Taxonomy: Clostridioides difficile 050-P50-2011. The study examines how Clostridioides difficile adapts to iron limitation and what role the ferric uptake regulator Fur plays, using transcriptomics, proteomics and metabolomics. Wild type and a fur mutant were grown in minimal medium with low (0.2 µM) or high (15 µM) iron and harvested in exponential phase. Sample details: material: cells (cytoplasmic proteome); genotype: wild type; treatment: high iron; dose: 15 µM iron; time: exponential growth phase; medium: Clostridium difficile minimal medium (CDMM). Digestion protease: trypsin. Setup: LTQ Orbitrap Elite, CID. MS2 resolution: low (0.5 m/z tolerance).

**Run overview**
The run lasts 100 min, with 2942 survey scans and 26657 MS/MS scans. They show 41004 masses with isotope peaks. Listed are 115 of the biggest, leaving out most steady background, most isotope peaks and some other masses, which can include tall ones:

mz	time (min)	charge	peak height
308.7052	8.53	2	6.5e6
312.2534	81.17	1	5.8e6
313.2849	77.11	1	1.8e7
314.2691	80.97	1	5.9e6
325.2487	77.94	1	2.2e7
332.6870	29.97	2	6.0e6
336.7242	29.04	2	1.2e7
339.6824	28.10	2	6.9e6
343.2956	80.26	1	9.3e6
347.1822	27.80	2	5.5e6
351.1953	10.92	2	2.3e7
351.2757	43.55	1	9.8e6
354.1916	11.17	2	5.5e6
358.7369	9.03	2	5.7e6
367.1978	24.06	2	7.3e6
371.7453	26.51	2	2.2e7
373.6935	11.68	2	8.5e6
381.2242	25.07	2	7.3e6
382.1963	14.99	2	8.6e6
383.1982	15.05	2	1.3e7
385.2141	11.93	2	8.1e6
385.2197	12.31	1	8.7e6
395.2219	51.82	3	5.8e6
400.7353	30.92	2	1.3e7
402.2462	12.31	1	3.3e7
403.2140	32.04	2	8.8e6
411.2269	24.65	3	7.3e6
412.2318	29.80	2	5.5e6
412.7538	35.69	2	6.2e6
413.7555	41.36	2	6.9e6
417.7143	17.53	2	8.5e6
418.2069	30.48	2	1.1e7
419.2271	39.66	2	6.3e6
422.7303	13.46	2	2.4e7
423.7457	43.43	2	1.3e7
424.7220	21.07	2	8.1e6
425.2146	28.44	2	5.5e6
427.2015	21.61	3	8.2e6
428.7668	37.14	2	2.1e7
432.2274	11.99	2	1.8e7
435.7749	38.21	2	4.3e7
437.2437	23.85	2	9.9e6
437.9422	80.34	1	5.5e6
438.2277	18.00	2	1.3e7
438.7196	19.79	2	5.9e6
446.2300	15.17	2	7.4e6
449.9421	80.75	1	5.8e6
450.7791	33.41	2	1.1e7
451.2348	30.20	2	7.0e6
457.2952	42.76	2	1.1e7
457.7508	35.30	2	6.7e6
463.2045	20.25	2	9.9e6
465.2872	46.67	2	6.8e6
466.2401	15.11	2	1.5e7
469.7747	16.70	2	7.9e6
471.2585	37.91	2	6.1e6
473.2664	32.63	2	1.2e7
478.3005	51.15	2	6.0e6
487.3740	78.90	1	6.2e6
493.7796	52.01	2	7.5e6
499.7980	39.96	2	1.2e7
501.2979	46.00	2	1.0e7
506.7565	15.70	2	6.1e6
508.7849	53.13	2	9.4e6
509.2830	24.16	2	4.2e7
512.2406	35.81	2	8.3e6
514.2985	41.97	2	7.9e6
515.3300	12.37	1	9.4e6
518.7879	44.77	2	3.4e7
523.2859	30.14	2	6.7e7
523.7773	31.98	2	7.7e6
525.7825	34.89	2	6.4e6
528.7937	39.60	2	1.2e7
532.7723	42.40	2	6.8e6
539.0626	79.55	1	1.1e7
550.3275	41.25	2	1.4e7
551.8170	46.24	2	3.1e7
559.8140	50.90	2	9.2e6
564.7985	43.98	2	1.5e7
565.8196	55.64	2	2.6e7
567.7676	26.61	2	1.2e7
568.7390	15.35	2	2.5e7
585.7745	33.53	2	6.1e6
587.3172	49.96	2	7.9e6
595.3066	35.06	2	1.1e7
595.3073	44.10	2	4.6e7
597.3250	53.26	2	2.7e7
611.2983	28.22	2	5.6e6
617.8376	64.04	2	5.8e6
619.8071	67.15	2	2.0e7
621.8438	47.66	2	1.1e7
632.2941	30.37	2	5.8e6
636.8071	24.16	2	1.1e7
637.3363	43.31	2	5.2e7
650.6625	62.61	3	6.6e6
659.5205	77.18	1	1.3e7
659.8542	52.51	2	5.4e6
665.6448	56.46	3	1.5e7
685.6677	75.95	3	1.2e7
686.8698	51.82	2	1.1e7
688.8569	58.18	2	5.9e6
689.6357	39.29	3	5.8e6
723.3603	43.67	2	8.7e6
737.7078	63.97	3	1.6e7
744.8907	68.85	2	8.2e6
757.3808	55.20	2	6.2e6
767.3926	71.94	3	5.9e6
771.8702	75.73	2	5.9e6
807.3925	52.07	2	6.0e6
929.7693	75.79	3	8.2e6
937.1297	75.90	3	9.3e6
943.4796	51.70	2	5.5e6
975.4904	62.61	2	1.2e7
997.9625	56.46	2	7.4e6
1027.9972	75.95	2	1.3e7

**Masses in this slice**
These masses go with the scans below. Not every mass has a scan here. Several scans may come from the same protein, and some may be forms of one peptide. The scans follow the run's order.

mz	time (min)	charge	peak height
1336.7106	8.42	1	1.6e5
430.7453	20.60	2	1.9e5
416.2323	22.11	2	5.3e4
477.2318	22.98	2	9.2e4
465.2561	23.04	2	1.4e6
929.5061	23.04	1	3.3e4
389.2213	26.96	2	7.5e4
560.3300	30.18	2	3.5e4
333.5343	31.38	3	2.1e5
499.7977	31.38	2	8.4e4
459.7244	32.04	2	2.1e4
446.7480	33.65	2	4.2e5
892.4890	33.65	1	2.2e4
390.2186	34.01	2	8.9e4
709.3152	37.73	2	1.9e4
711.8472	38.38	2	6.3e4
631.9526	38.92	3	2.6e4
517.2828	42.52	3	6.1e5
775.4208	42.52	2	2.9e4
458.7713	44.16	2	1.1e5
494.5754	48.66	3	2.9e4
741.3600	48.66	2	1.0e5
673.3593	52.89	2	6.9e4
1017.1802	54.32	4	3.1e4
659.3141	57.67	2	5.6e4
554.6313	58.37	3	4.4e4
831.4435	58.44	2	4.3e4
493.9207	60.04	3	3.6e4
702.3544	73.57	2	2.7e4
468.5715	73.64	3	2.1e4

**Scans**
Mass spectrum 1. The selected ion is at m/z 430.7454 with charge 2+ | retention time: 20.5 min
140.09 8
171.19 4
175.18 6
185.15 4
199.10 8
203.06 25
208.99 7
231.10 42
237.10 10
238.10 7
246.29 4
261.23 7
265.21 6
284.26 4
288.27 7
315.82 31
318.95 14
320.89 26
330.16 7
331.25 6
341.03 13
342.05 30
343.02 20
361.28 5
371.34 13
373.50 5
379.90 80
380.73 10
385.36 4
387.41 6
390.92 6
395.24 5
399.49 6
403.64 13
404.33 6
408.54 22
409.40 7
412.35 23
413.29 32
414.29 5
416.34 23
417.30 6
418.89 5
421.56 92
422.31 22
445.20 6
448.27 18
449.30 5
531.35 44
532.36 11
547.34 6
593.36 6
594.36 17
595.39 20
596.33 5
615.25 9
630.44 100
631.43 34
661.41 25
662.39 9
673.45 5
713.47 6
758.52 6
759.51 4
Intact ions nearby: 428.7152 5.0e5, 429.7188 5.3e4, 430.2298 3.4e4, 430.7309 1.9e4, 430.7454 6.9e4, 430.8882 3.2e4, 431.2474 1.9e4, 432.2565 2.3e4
Marked peaks: {"630.44": "y5+", "421.56": "parent-H2O++", "531.35": "y4+", "231.10": "b2+", "631.43": "y5+ 13C", "315.82": "y5++", "203.06": "a2+", "416.34": "y3+", "532.36": "y4+ 13C", "288.27": "y2+", "330.16": "b3+", "175.18": "y1+", "445.20": "b4+"}
Proposed sequence: TEVDKLR 0.99
From: Flagellar M-ring protein (fliF, Q18CY4)

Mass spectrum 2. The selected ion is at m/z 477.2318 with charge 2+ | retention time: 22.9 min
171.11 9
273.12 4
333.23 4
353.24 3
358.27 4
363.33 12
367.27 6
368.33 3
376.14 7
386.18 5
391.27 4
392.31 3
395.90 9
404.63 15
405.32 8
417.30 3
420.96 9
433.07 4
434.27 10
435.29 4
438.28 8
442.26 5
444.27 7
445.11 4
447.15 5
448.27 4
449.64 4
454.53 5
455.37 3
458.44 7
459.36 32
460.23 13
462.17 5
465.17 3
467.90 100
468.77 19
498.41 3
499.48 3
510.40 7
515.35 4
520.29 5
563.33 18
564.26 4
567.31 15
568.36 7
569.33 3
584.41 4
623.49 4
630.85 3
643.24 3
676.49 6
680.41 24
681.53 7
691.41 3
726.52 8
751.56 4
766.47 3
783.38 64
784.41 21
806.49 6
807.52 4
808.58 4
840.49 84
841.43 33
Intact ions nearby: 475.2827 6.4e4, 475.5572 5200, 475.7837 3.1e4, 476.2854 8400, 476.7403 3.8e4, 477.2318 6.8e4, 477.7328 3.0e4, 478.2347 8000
Marked peaks: {"467.90": "parent-H2O++", "840.49": "y8+", "783.38": "y7+", "841.43": "y8+ 13C", "784.41": "y7+ 13C", "563.33": "y5+", "434.27": "y4+", "420.96": "y8++", "171.11": "b2+", "726.52": "y6+", "520.29": "b5+", "564.26": "y5+ 13C", "435.29": "y4+ 13C", "391.27": "b4+", "333.23": "y3+", "766.47": "y7-NH3+", "417.30": "y4-NH3+"}
Proposed sequence: IGGYETGEK 0.99
From: Putative diguanylate kinase signaling protein (BN1096_560091, A0A069AAI2)

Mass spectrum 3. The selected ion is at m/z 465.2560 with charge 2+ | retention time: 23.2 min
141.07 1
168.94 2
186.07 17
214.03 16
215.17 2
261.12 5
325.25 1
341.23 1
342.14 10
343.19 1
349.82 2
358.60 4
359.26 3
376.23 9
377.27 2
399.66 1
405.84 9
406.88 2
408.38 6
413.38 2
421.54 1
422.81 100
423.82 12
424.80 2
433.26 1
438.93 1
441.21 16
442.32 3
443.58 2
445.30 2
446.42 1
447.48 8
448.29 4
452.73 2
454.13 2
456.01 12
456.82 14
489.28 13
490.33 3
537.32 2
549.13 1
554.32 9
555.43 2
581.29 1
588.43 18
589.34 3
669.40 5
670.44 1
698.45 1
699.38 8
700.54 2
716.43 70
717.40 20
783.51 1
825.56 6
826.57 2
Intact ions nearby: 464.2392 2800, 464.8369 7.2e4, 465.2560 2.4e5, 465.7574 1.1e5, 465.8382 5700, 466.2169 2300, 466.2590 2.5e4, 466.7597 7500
Marked peaks: {"716.43": "y6+", "717.40": "y6+ 13C", "588.43": "y5+", "186.07": "a2+", "441.21": "b4+", "214.03": "b2+", "489.28": "y4+", "456.01": "parent-H2O++", "342.14": "b3+", "554.32": "b5+", "376.23": "y3+", "699.38": "y6-NH3+", "408.38": "y7++", "261.12": "y2+", "669.40": "b6+", "589.34": "y5+ 13C", "490.33": "y4+ 13C", "442.32": "b4+ 13C", "700.54": "y6-NH3+ 13C", "349.82": "y6-H2O++", "537.32": "b5-NH3+", "555.43": "b5+ 13C", "377.27": "y3+ 13C", "670.44": "b6+ 13C"}
Proposed sequence: NVQVIDNK 0.99
From: Flagellar M-ring protein (fliF, Q18CY4)

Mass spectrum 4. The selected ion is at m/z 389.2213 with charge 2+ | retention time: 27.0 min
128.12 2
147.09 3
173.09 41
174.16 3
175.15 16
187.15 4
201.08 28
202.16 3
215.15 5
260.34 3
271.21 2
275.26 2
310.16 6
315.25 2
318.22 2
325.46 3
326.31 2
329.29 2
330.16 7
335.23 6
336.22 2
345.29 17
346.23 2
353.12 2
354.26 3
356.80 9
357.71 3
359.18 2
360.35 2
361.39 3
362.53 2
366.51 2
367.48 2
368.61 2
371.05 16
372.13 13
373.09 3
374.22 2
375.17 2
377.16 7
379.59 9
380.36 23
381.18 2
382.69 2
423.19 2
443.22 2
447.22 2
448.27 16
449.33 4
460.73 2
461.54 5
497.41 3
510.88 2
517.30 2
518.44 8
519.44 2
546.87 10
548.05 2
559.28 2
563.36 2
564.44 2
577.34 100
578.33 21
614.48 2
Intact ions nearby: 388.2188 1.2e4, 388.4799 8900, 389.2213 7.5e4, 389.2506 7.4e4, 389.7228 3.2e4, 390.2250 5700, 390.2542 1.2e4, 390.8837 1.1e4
Marked peaks: {"577.34": "y5+", "173.09": "a2+", "201.08": "b2+", "380.36": "parent-H2O++", "578.33": "y5+ 13C", "448.27": "y4+", "330.16": "b3+", "335.23": "y3+", "449.33": "y4+ 13C", "147.09": "y1+", "443.22": "b4+", "559.28": "y5-H2O+"}
Proposed sequence: SLEISTK 0.95
From: Putative diguanylate kinase signaling protein (BN1096_560091, A0A069AAI2)

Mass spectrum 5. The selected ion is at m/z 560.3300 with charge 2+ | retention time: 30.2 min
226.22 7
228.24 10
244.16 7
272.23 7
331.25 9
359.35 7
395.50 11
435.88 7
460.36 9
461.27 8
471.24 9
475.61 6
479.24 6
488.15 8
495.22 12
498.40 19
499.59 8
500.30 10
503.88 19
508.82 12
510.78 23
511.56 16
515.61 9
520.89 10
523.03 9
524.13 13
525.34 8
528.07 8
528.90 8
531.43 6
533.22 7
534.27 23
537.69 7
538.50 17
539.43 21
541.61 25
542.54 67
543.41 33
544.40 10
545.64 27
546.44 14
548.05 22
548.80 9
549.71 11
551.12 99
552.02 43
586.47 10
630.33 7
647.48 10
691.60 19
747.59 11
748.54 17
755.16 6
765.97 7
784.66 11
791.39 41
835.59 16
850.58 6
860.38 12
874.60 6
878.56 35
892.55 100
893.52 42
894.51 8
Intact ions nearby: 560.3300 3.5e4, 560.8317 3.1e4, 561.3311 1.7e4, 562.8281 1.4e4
Marked peaks: {"892.55": "y8+", "551.12": "parent-H2O++", "893.52": "y8+ 13C", "534.27": "y4+", "748.54": "y6+", "835.59": "y7+", "647.48": "y5+", "228.24": "b2+", "586.47": "b6+", "272.23": "y2+", "630.33": "y5-NH3+", "874.60": "y8-H2O+"}
Proposed sequence: VKGSTIYVPR 0.99
From: Flagellar M-ring protein (fliF, Q18CY4)

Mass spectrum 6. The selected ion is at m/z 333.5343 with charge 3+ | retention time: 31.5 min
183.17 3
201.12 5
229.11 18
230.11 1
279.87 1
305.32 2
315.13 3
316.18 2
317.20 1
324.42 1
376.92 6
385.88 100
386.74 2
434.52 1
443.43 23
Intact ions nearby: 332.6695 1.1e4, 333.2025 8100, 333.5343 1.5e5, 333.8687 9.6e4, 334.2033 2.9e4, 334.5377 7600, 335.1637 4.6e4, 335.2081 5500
Marked peaks: {"385.88": "y7++", "443.43": "y8++", "229.11": "b2+", "376.92": "y7-H2O++", "201.12": "a2+"}
Proposed sequence: IDPDKVAIK 0.90
From: Flagellar M-ring protein (fliF, Q18CY4)

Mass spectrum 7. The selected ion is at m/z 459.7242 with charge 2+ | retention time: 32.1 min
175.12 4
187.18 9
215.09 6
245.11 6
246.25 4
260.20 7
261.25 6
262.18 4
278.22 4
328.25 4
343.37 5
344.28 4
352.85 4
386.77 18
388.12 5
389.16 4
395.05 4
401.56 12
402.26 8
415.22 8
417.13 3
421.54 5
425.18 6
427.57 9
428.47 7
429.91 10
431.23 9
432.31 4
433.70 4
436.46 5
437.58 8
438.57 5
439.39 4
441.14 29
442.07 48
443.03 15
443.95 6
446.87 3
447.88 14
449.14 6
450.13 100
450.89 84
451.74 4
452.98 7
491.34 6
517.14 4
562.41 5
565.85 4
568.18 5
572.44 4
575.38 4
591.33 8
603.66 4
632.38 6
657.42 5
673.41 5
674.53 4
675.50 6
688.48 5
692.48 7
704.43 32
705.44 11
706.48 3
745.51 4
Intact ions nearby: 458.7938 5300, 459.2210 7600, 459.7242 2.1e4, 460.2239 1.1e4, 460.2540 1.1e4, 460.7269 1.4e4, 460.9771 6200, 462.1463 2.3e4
Marked peaks: {"704.43": "y6+", "705.44": "y6+ 13C", "187.18": "a2+", "402.26": "y7++", "591.33": "y5+", "215.09": "b2+", "657.42": "b6+", "328.25": "b3+"}
Proposed sequence: DVLEEADK 0.30
From: Putative diguanylate kinase signaling protein (BN1096_560091, A0A069AAI2), if the peptide is right

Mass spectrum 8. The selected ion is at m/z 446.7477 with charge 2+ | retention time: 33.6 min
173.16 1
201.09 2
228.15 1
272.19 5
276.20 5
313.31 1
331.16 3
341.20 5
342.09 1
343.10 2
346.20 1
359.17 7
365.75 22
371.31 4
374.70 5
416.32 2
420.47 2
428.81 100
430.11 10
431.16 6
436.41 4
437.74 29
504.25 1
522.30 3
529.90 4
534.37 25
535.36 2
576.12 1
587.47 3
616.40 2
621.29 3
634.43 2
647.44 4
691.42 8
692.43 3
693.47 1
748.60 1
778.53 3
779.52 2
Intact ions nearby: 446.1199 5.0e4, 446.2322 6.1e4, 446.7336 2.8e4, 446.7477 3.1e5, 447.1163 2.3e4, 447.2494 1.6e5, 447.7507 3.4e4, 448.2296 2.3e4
Compared with scan 5, the neutral mass is about 227.16 Da lighter. Shared peaks include scan 5's y2+, y4+ and y5+. Shifted by that mass: that scan's b6+ to 359.17 (b4+ here).
Marked peaks: {"437.74": "parent-H2O++", "534.37": "y4+", "365.75": "y6-H2O++", "359.17": "b4+", "341.20": "b4-H2O+", "374.70": "y6++", "272.19": "y2+", "647.44": "y5+", "371.31": "y3+", "621.29": "b6+", "522.30": "b5+", "331.16": "a4+", "535.36": "y4+ 13C"}
Proposed sequence: GSTIYVPR 0.99
From: Flagellar M-ring protein (fliF, Q18CY4)

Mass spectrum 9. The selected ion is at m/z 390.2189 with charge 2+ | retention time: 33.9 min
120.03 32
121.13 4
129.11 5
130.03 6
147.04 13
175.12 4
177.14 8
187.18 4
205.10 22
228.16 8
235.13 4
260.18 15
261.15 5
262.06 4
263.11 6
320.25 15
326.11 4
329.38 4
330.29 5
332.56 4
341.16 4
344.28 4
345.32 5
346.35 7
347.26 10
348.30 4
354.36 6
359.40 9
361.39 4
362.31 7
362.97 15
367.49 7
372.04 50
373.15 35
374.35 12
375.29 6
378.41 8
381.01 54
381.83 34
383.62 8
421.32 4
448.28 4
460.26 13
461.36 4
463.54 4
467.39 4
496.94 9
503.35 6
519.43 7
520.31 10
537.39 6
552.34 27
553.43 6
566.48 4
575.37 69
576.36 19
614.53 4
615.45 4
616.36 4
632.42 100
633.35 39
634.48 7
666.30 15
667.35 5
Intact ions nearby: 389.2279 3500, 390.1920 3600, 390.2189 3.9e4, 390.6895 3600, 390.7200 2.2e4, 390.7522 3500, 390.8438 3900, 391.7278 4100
Marked peaks: {"632.42": "y6+", "575.37": "y5+", "381.01": "parent-H2O++", "205.10": "b2+", "576.36": "y5+ 13C", "260.18": "y2+", "320.25": "b3+", "460.26": "y4+", "147.04": "y1+", "520.31": "b5+", "359.40": "y3+", "177.14": "a2+", "129.11": "y1-H2O+", "461.36": "y4+ 13C", "421.32": "b4+", "187.18": "b2-H2O+"}
Proposed sequence: FGDTVIK 0.99
From: Putative diguanylate kinase signaling protein (BN1096_560091, A0A069AAI2)

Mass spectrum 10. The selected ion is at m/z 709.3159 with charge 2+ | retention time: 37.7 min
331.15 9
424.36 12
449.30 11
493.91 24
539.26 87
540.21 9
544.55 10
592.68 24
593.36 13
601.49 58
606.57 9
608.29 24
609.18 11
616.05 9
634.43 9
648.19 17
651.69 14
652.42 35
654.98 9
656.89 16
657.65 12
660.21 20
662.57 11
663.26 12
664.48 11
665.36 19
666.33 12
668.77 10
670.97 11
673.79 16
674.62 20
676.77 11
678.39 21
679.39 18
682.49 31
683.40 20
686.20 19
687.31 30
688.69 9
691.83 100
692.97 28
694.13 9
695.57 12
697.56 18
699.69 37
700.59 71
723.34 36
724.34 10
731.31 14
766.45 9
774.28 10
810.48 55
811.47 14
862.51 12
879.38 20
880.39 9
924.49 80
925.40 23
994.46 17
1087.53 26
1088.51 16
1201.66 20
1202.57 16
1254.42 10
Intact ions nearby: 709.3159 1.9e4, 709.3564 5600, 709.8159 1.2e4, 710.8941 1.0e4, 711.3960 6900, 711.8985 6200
Marked peaks: {"539.26": "y4+", "924.49": "y8+", "700.59": "parent-H2O++", "601.49": "y10++", "810.48": "y7+", "723.34": "y6+", "652.42": "y5+", "1087.53": "y9+", "608.29": "b5+", "925.40": "y8+ 13C", "879.38": "b8+", "1201.66": "y10+", "994.46": "b9+", "1088.51": "y9+ 13C", "1202.57": "y10+ 13C", "811.47": "y7+ 13C", "424.36": "y3+", "609.18": "b5+ 13C", "724.34": "y6+ 13C", "540.21": "y4+ 13C", "880.39": "b8+ 13C", "331.15": "b3+", "766.45": "b7+"}
Proposed sequence: SENYNSAIDNYK 0.99
From: Putative diguanylate kinase signaling protein (BN1096_560091, A0A069AAI2)

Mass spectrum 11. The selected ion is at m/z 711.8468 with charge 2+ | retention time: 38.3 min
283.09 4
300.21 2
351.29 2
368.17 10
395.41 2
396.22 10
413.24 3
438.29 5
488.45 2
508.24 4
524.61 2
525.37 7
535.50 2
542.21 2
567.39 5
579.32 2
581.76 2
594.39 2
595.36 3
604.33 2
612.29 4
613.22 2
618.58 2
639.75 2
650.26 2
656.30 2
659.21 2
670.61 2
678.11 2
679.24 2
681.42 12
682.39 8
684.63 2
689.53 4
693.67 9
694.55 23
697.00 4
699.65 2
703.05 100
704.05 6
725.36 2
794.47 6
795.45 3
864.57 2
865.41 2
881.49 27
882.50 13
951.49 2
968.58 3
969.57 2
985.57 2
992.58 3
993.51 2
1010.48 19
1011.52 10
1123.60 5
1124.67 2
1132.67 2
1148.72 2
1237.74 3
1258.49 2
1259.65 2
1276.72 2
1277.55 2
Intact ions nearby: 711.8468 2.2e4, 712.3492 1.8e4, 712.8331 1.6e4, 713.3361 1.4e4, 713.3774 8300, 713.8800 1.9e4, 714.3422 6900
Marked peaks: {"703.05": "parent-H2O++", "881.49": "y7+", "1010.48": "y8+", "882.50": "y7+ 13C", "681.42": "y5+", "1011.52": "y8+ 13C", "396.22": "b4-NH3+", "525.37": "b5-NH3+", "794.47": "y6+", "567.39": "y4+", "438.29": "y3+", "1123.60": "y9+", "612.29": "b6-NH3+", "283.09": "b3-NH3+", "1237.74": "y10+", "795.45": "y6+ 13C", "968.58": "b9-NH3+", "992.58": "y8-H2O+", "413.24": "b4+", "1124.67": "y9+ 13C", "300.21": "b3+", "542.21": "b5+", "613.22": "b6-NH3+ 13C", "969.57": "b9-NH3+ 13C"}
Proposed sequence: QGNIESLNEYQK 0.99
From: Putative diguanylate kinase signaling protein (BN1096_560091, A0A069AAI2)

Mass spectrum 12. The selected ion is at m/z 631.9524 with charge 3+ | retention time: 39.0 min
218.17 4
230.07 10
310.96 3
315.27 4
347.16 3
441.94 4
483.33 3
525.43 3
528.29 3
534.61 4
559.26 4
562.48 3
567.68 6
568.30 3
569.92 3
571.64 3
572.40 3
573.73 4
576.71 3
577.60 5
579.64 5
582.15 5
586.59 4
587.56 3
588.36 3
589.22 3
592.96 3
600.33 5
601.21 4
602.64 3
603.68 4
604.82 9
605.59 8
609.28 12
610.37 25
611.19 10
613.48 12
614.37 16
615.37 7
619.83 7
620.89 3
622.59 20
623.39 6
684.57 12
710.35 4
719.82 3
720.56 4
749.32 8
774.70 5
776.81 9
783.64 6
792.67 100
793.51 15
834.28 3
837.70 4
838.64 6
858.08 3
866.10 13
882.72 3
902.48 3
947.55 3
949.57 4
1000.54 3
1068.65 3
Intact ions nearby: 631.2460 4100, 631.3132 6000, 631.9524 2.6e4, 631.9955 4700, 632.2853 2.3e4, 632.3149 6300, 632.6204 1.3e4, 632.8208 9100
Marked peaks: {"792.67": "y14++", "614.37": "b5+", "866.10": "y15++", "684.57": "y12++", "615.37": "b5+ 13C", "218.17": "y2+", "310.96": "b2+", "347.16": "y3+"}
Proposed sequence: YM[Oxidation]SESLVADKEYDEAK 0.99
From: Putative diguanylate kinase signaling protein (BN1096_560091, A0A069AAI2)

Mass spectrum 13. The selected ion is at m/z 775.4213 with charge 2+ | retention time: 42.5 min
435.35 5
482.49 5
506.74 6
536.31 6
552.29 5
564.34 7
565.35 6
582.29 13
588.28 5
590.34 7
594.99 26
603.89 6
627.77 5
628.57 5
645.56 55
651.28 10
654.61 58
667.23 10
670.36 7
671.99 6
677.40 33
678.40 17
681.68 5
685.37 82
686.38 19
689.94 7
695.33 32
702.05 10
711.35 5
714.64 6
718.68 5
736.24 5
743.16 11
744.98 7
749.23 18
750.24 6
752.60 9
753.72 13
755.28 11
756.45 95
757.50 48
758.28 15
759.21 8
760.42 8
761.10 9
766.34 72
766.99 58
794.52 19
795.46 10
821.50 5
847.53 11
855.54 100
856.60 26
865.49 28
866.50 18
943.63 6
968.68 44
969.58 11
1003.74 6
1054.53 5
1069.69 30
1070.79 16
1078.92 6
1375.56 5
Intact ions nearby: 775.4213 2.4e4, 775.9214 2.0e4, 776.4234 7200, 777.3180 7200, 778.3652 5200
Marked peaks: {"855.54": "y8+", "756.45": "y7+", "685.37": "y6+", "766.34": "parent-H2O++", "654.61": "y12++", "645.56": "y12-H2O++", "757.50": "y7+ 13C", "968.68": "y9+", "677.40": "b6-H2O+", "695.33": "b6+", "1069.69": "y10+", "865.49": "b8+", "856.60": "y8+ 13C", "594.99": "y11-H2O++", "794.52": "b7+", "686.38": "y6+ 13C", "866.50": "b8+ 13C", "678.40": "b6-H2O+ 13C", "1070.79": "y10+ 13C", "582.29": "b5+", "969.58": "y9+ 13C", "847.53": "b8-H2O+", "795.46": "b7+ 13C", "564.34": "b5-H2O+", "603.89": "y11++", "588.28": "y5+"}
Proposed sequence: IETHTIVAPGELNR 0.99
From: Flagellar M-ring protein (fliF, Q18CY4)

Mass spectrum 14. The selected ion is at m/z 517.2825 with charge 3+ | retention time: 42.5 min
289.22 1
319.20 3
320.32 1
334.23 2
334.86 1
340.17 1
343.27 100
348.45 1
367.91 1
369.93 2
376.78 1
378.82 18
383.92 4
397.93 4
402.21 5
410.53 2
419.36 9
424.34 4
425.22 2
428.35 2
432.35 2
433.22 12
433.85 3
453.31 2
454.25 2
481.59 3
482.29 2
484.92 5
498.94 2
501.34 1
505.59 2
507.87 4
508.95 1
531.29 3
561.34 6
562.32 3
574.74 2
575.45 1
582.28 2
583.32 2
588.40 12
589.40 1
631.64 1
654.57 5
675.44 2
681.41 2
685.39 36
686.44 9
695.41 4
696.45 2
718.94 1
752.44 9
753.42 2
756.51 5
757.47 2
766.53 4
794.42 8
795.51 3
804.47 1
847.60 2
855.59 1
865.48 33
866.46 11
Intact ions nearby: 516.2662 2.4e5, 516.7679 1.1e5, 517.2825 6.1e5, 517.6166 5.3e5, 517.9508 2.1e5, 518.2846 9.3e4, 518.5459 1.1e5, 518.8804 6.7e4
Same neutral mass as scan 13, in a different charge state and at about the same time. Recurring here: scan 13's b6+, b7+, b8+, y5+, y6+, y7+ and y12++.
Marked peaks: {"343.27": "y6++", "685.39": "y6+", "865.48": "b8+", "378.82": "y7++", "433.22": "b8++", "588.40": "y5+", "866.46": "b8+ 13C", "419.36": "y8-H2O++", "686.44": "y6+ 13C", "794.42": "b7+", "484.92": "y9++", "756.51": "y7+", "402.21": "y3+", "654.57": "y12++", "397.93": "b7++", "695.41": "b6+", "795.51": "b7+ 13C", "531.29": "y4+", "696.45": "b6+ 13C", "757.47": "y7+ 13C", "589.40": "y5+ 13C"}
Proposed sequence: IETHTIVAPGELNR 0.99
From: Flagellar M-ring protein (fliF, Q18CY4)

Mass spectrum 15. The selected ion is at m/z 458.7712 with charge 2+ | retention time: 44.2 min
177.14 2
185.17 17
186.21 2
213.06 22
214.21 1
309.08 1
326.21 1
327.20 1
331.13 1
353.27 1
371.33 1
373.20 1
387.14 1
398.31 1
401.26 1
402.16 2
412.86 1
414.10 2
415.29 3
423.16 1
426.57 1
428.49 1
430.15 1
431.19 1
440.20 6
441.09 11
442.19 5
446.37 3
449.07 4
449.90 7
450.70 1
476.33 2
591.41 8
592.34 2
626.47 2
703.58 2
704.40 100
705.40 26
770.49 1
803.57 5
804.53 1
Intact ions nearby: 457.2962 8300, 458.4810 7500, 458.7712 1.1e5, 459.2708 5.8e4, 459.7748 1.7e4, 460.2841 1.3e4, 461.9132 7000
Marked peaks: {"704.40": "y6+", "705.40": "y6+ 13C", "213.06": "b2+", "185.17": "a2+", "441.09": "b4+", "591.41": "y5+", "449.90": "parent-H2O++", "803.57": "y7+", "592.34": "y5+ 13C", "804.53": "y7+ 13C"}
Proposed sequence: IVIDSLEK 0.99
From: Putative diguanylate kinase signaling protein (BN1096_560091, A0A069AAI2)

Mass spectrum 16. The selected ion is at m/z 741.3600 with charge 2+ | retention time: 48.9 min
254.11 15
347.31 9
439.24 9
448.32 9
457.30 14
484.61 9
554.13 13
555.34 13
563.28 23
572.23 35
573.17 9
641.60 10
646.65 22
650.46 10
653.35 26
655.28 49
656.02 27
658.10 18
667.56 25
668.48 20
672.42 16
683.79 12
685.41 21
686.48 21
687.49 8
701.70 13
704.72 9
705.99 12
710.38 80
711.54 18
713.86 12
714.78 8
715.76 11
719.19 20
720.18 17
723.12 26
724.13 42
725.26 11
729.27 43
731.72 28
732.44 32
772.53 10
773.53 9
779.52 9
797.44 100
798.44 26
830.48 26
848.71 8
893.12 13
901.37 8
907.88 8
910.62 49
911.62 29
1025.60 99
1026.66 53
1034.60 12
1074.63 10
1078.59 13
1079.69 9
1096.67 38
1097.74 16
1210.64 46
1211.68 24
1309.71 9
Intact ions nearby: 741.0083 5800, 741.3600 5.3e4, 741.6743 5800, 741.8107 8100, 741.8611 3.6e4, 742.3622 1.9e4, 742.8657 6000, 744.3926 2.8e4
Marked peaks: {"797.44": "y7+", "1025.60": "y9+", "710.38": "y6+", "1026.66": "y9+ 13C", "655.28": "y12++", "910.62": "y8+", "1210.64": "y11+", "1096.67": "y10+", "572.23": "b6+", "732.44": "parent-H2O++", "911.62": "y8+ 13C", "798.44": "y7+ 13C", "1211.68": "y11+ 13C", "563.28": "y5+", "685.41": "b7+", "711.54": "y6+ 13C", "1097.74": "y10+ 13C", "254.11": "b3-H2O+", "457.30": "b5+", "555.34": "b6-NH3+", "1078.59": "y10-H2O+", "1034.60": "b10+", "705.99": "y13++", "772.53": "b8+", "448.32": "y4+", "347.31": "y3+", "573.17": "b6+ 13C", "1309.71": "y12+", "439.24": "b5-H2O+", "1079.69": "y10-H2O+ 13C", "901.37": "b9-H2O+"}
Proposed sequence: ATVNADLSFDTAEK 0.99
From: Flagellar M-ring protein (fliF, Q18CY4)

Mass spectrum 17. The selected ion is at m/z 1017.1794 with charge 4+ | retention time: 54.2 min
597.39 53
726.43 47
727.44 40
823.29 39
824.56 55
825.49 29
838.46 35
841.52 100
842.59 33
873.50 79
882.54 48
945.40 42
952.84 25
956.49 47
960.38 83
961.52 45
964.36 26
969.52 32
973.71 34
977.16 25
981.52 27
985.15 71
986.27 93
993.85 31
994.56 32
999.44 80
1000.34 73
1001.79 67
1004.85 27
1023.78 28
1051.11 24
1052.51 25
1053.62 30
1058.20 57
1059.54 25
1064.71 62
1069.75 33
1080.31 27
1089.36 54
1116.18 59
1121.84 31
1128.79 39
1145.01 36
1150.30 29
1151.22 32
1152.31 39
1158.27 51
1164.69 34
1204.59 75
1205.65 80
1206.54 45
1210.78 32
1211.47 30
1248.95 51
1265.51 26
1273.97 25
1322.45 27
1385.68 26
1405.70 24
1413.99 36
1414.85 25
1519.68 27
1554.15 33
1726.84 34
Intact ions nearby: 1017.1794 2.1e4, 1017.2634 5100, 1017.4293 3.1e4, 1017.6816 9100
Marked peaks: {"841.52": "b9+", "960.38": "y8+", "873.50": "y7+", "1204.59": "y10+", "597.39": "y5+", "726.43": "y6+", "956.49": "b10+", "961.52": "y8+ 13C", "842.59": "b9+ 13C", "1211.47": "y22++", "1519.68": "y13+", "1385.68": "b14-NH3+", "1273.97": "b25++", "1059.54": "y19-H2O++", "1051.11": "b21++"}
Proposed sequence: SAANNVQGVDANM[Oxidation]NNQGNNNGTNTEDSLDESFEYETGK as its M+1 isotope 0.65 or SAANNVQGVDANM[Oxidation]NNQGNNN[Deamidated]GTNTEDSLDESFEYETGK 0.10
The 1 Da shift has two readings: isotope or deamidation.
From: Flagellar M-ring protein (fliF, Q18CY4), if the peptide is right

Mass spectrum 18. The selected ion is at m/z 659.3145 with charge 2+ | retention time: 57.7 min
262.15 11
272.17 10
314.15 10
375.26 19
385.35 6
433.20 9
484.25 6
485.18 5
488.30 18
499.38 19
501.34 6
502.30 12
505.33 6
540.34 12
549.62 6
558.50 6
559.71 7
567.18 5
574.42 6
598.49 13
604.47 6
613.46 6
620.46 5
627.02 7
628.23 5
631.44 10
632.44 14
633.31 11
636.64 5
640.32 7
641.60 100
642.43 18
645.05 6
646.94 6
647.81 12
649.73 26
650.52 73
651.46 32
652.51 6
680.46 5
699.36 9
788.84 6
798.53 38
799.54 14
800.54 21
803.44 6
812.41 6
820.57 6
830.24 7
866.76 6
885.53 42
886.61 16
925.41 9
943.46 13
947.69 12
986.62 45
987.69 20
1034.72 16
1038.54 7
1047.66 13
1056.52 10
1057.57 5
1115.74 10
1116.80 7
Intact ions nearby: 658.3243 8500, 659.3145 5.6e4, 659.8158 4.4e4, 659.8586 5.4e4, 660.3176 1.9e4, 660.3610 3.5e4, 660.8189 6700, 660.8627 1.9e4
Marked peaks: {"650.52": "parent-H2O++", "986.62": "y8+", "885.53": "y7+", "798.53": "y6+", "651.46": "y5+", "987.69": "y8+ 13C", "375.26": "y3+", "488.30": "y4+", "886.61": "y7+ 13C", "799.54": "y6+ 13C", "943.46": "b8+", "502.30": "b5-H2O+", "262.15": "y2+", "1056.52": "b9+", "1115.74": "y9+", "314.15": "b3-H2O+", "433.20": "b4+", "925.41": "b8-H2O+", "1116.80": "y9+ 13C", "830.24": "b7+", "1038.54": "b9-H2O+", "652.51": "y5+ 13C", "812.41": "b7-H2O+", "558.50": "y9++", "1057.57": "b9+ 13C"}
Proposed sequence: DSETSFYIIDK 0.99
From: Putative diguanylate kinase signaling protein (BN1096_560091, A0A069AAI2)

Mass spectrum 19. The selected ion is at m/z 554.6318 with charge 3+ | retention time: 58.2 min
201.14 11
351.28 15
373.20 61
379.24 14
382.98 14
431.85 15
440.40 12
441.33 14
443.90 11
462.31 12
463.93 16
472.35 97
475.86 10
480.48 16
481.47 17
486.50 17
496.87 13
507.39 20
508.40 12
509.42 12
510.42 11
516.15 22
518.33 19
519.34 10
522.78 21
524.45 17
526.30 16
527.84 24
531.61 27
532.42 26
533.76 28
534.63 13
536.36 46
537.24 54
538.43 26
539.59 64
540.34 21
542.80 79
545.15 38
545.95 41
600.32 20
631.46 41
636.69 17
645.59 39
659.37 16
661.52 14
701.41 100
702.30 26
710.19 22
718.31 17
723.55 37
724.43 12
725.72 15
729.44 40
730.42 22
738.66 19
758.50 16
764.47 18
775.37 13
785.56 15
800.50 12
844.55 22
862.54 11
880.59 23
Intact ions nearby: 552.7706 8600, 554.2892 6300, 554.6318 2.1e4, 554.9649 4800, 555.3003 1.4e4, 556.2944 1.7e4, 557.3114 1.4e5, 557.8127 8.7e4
Marked peaks: {"701.41": "y6+", "472.35": "b10-H2O++ or y9++", "373.20": "y3+", "631.46": "b6+", "645.59": "b13++", "702.30": "y6+ 13C", "600.32": "y5+", "518.33": "b5+", "738.66": "y14++", "481.47": "b10++", "486.50": "y4+", "718.31": "b7+", "758.50": "b15++", "431.85": "b9++", "775.37": "b8+", "800.50": "y7+", "862.54": "b9+"}
Proposed sequence: SVM[Oxidation]ALISGSVTNIPEK 0.99
From: Flagellar M-ring protein (fliF, Q18CY4)

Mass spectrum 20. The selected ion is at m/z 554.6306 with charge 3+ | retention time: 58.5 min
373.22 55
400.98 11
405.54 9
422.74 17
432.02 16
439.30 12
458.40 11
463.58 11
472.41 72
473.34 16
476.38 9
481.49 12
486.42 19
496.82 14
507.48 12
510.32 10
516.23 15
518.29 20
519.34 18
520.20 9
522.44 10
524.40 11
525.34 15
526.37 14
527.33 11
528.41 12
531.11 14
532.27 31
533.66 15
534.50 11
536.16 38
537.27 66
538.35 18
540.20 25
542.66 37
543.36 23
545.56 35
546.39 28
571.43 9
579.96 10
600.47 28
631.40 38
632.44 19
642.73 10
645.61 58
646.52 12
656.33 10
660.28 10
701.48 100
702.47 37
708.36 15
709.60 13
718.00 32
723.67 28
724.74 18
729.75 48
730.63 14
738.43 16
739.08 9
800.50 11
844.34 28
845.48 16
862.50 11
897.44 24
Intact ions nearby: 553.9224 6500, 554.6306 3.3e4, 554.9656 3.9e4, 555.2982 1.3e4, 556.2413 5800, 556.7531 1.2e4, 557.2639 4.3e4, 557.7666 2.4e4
The same precursor as scan 19 and at about the same time. Shared peaks include that scan's b10++, b13++, y3+, y4+, y5+, y6+, y7+ and y14++.
Marked peaks: {"701.48": "y6+", "645.61": "b13++", "373.22": "y3+", "631.40": "b6+", "702.47": "y6+ 13C", "532.27": "b11++", "600.47": "y5+", "518.29": "b5+", "486.42": "y4+", "632.44": "b6+ 13C", "738.43": "y14++", "432.02": "b9++", "516.23": "y10++", "481.49": "b10++", "800.50": "y7+", "862.50": "b9+"}
Proposed sequence: SVM[Oxidation]ALISGSVTNIPEK 0.99
From: Flagellar M-ring protein (fliF, Q18CY4)

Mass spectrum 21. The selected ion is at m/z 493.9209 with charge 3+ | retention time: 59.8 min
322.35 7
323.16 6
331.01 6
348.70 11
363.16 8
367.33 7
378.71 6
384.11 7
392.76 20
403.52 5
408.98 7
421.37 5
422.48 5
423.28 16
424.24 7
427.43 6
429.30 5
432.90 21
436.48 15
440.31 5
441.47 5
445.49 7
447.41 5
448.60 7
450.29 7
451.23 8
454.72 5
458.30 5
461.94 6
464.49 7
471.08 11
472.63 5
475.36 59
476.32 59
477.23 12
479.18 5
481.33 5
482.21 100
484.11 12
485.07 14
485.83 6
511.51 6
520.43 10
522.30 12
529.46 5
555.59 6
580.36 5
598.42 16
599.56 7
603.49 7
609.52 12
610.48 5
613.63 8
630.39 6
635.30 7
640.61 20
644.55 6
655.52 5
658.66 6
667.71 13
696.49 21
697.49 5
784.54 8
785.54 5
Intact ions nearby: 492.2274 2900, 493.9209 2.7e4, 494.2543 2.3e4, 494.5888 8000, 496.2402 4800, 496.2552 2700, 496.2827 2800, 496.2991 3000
Marked peaks: {"432.90": "y8-H2O++", "696.49": "y6+", "392.76": "b7++", "598.42": "b5+", "423.28": "y3+", "436.48": "b8++", "667.71": "b12++", "522.30": "y4+", "609.52": "y5+", "471.08": "b9-H2O++", "348.70": "y6++", "520.43": "b10-H2O++", "784.54": "b7+", "451.23": "b4+", "599.56": "b5+ 13C", "610.48": "y5+ 13C", "697.49": "y6+ 13C", "655.52": "b6+", "785.54": "b7+ 13C"}
Proposed sequence: VHITFGESSVFEK 0.99
From: Flagellar M-ring protein (fliF, Q18CY4)

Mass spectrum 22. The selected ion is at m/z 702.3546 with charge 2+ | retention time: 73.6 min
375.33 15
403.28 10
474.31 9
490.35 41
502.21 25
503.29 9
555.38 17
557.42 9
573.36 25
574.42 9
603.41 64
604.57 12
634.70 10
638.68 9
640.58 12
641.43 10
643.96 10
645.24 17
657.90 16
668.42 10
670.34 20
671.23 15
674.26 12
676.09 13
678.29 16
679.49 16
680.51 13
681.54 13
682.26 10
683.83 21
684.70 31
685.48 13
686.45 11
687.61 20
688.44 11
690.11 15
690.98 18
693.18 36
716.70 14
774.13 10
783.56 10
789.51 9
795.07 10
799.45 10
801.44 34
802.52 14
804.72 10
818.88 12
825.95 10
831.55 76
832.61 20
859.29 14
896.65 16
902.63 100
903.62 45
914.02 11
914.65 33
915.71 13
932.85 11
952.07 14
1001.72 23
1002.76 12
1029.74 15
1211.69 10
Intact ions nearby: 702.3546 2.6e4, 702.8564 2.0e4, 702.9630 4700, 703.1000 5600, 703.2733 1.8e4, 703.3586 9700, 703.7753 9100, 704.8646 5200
Marked peaks: {"902.63": "y8+", "831.55": "y7+", "603.41": "y5+", "903.62": "y8+ 13C", "490.35": "y4+", "693.18": "parent-H2O++", "801.44": "b8+", "914.65": "b9+", "502.21": "b5+", "573.36": "b6+", "1001.72": "y9+", "832.61": "y7+ 13C", "670.34": "b7-H2O+", "555.38": "b6-H2O+", "375.33": "y3+", "802.52": "b8+ 13C", "915.71": "b9+ 13C", "1002.76": "y9+ 13C", "604.57": "y5+ 13C", "403.28": "b4+", "1211.69": "b12-H2O+", "474.31": "a5+", "574.42": "b6+ 13C", "503.29": "b5+ 13C"}
Proposed sequence: SGEEVADIIDSIR 0.99
From: Putative diguanylate kinase signaling protein (BN1096_560091, A0A069AAI2)

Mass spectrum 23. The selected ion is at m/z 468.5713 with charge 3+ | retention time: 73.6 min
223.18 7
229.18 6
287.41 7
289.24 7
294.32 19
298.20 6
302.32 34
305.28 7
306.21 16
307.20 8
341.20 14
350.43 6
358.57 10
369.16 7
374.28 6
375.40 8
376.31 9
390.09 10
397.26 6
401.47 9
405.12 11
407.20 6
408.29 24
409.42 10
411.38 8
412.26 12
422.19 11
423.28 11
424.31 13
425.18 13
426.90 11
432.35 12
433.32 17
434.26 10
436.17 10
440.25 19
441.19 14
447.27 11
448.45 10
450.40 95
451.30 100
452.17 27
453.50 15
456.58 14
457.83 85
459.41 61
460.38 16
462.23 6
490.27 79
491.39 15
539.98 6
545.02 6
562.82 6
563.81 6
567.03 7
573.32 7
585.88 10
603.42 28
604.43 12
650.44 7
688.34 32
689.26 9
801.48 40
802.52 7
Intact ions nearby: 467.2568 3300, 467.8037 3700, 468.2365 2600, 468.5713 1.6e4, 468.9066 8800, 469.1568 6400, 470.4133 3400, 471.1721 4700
Same neutral mass as scan 22, in a different charge state and at about the same time. Recurring here: that scan's b6+, b8+, y3+, y4+ and y5+.
Marked peaks: {"457.83": "b9++", "490.27": "y4+", "801.48": "b8+", "302.32": "y5++", "688.34": "b7+", "603.42": "y5+", "491.39": "y4+ 13C", "604.43": "y5+ 13C", "401.47": "b8++", "689.26": "b7+ 13C", "375.40": "y3+", "802.52": "b8+ 13C", "573.32": "b6+", "287.41": "b6++"}
Proposed sequence: SGEEVADIIDSIR 0.95
From: Putative diguanylate kinase signaling protein (BN1096_560091, A0A069AAI2)

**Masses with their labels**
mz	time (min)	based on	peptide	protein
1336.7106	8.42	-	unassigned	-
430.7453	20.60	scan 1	TEVDKLR	fliF
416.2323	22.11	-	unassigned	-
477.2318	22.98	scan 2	IGGYETGEK	Putative diguanylate kinase signaling protein (A0A069AAI2)
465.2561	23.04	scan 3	NVQVIDNK	fliF
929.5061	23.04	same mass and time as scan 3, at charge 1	NVQVIDNK	fliF
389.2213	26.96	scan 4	SLEISTK	Putative diguanylate kinase signaling protein (A0A069AAI2)
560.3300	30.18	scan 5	VKGSTIYVPR	fliF
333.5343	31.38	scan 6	IDPDKVAIK	fliF
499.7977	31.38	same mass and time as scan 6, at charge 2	IDPDKVAIK	fliF
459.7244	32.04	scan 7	DVLEEADK (only a guess)	Putative diguanylate kinase signaling protein (A0A069AAI2), if the peptide is right
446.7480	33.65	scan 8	GSTIYVPR	fliF
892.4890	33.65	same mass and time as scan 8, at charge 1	GSTIYVPR	fliF
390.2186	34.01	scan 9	FGDTVIK	Putative diguanylate kinase signaling protein (A0A069AAI2)
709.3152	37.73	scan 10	SENYNSAIDNYK	Putative diguanylate kinase signaling protein (A0A069AAI2)
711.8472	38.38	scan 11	QGNIESLNEYQK	Putative diguanylate kinase signaling protein (A0A069AAI2)
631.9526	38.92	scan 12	YM[Oxidation]SESLVADKEYDEAK	Putative diguanylate kinase signaling protein (A0A069AAI2)
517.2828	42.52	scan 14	IETHTIVAPGELNR	fliF
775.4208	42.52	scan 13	IETHTIVAPGELNR	fliF
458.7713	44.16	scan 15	IVIDSLEK	Putative diguanylate kinase signaling protein (A0A069AAI2)
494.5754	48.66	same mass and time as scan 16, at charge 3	ATVNADLSFDTAEK	fliF
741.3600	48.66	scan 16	ATVNADLSFDTAEK	fliF
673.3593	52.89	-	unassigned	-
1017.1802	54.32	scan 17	SAANNVQGVDANM[Oxidation]NNQGNNNGTNTEDSLDESFEYETGK as its M+1 isotope (uncertain)	fliF, if the peptide is right
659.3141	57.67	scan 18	DSETSFYIIDK	Putative diguanylate kinase signaling protein (A0A069AAI2)
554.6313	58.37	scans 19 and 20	SVM[Oxidation]ALISGSVTNIPEK	fliF
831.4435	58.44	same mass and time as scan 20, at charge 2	SVM[Oxidation]ALISGSVTNIPEK	fliF
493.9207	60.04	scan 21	VHITFGESSVFEK	fliF
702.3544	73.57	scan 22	SGEEVADIIDSIR	Putative diguanylate kinase signaling protein (A0A069AAI2)
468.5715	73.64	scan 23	SGEEVADIIDSIR	Putative diguanylate kinase signaling protein (A0A069AAI2)

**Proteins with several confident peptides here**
- Scans 1, 3, 5, 6, 8, 13, 14, 16, 19, 20 and 21: 9 peptides of Flagellar M-ring protein (fliF, Q18CY4). These scans cover residues 82-98, 155-167, 193-216, 276-289, 294-302 and 350-363 of its 516 residues. Scan 17 may belong here too.
- Scans 2, 4, 9, 10, 11, 12, 15, 18, 22 and 23: 9 peptides of Putative diguanylate kinase signaling protein (BN1096_560091, A0A069AAI2). These scans cover residues 46-61, 99-106, 173-181, 301-312, 314-320, 341-352, 366-376, 471-477 and 509-521 of its 572 residues. Scan 7 may belong here too.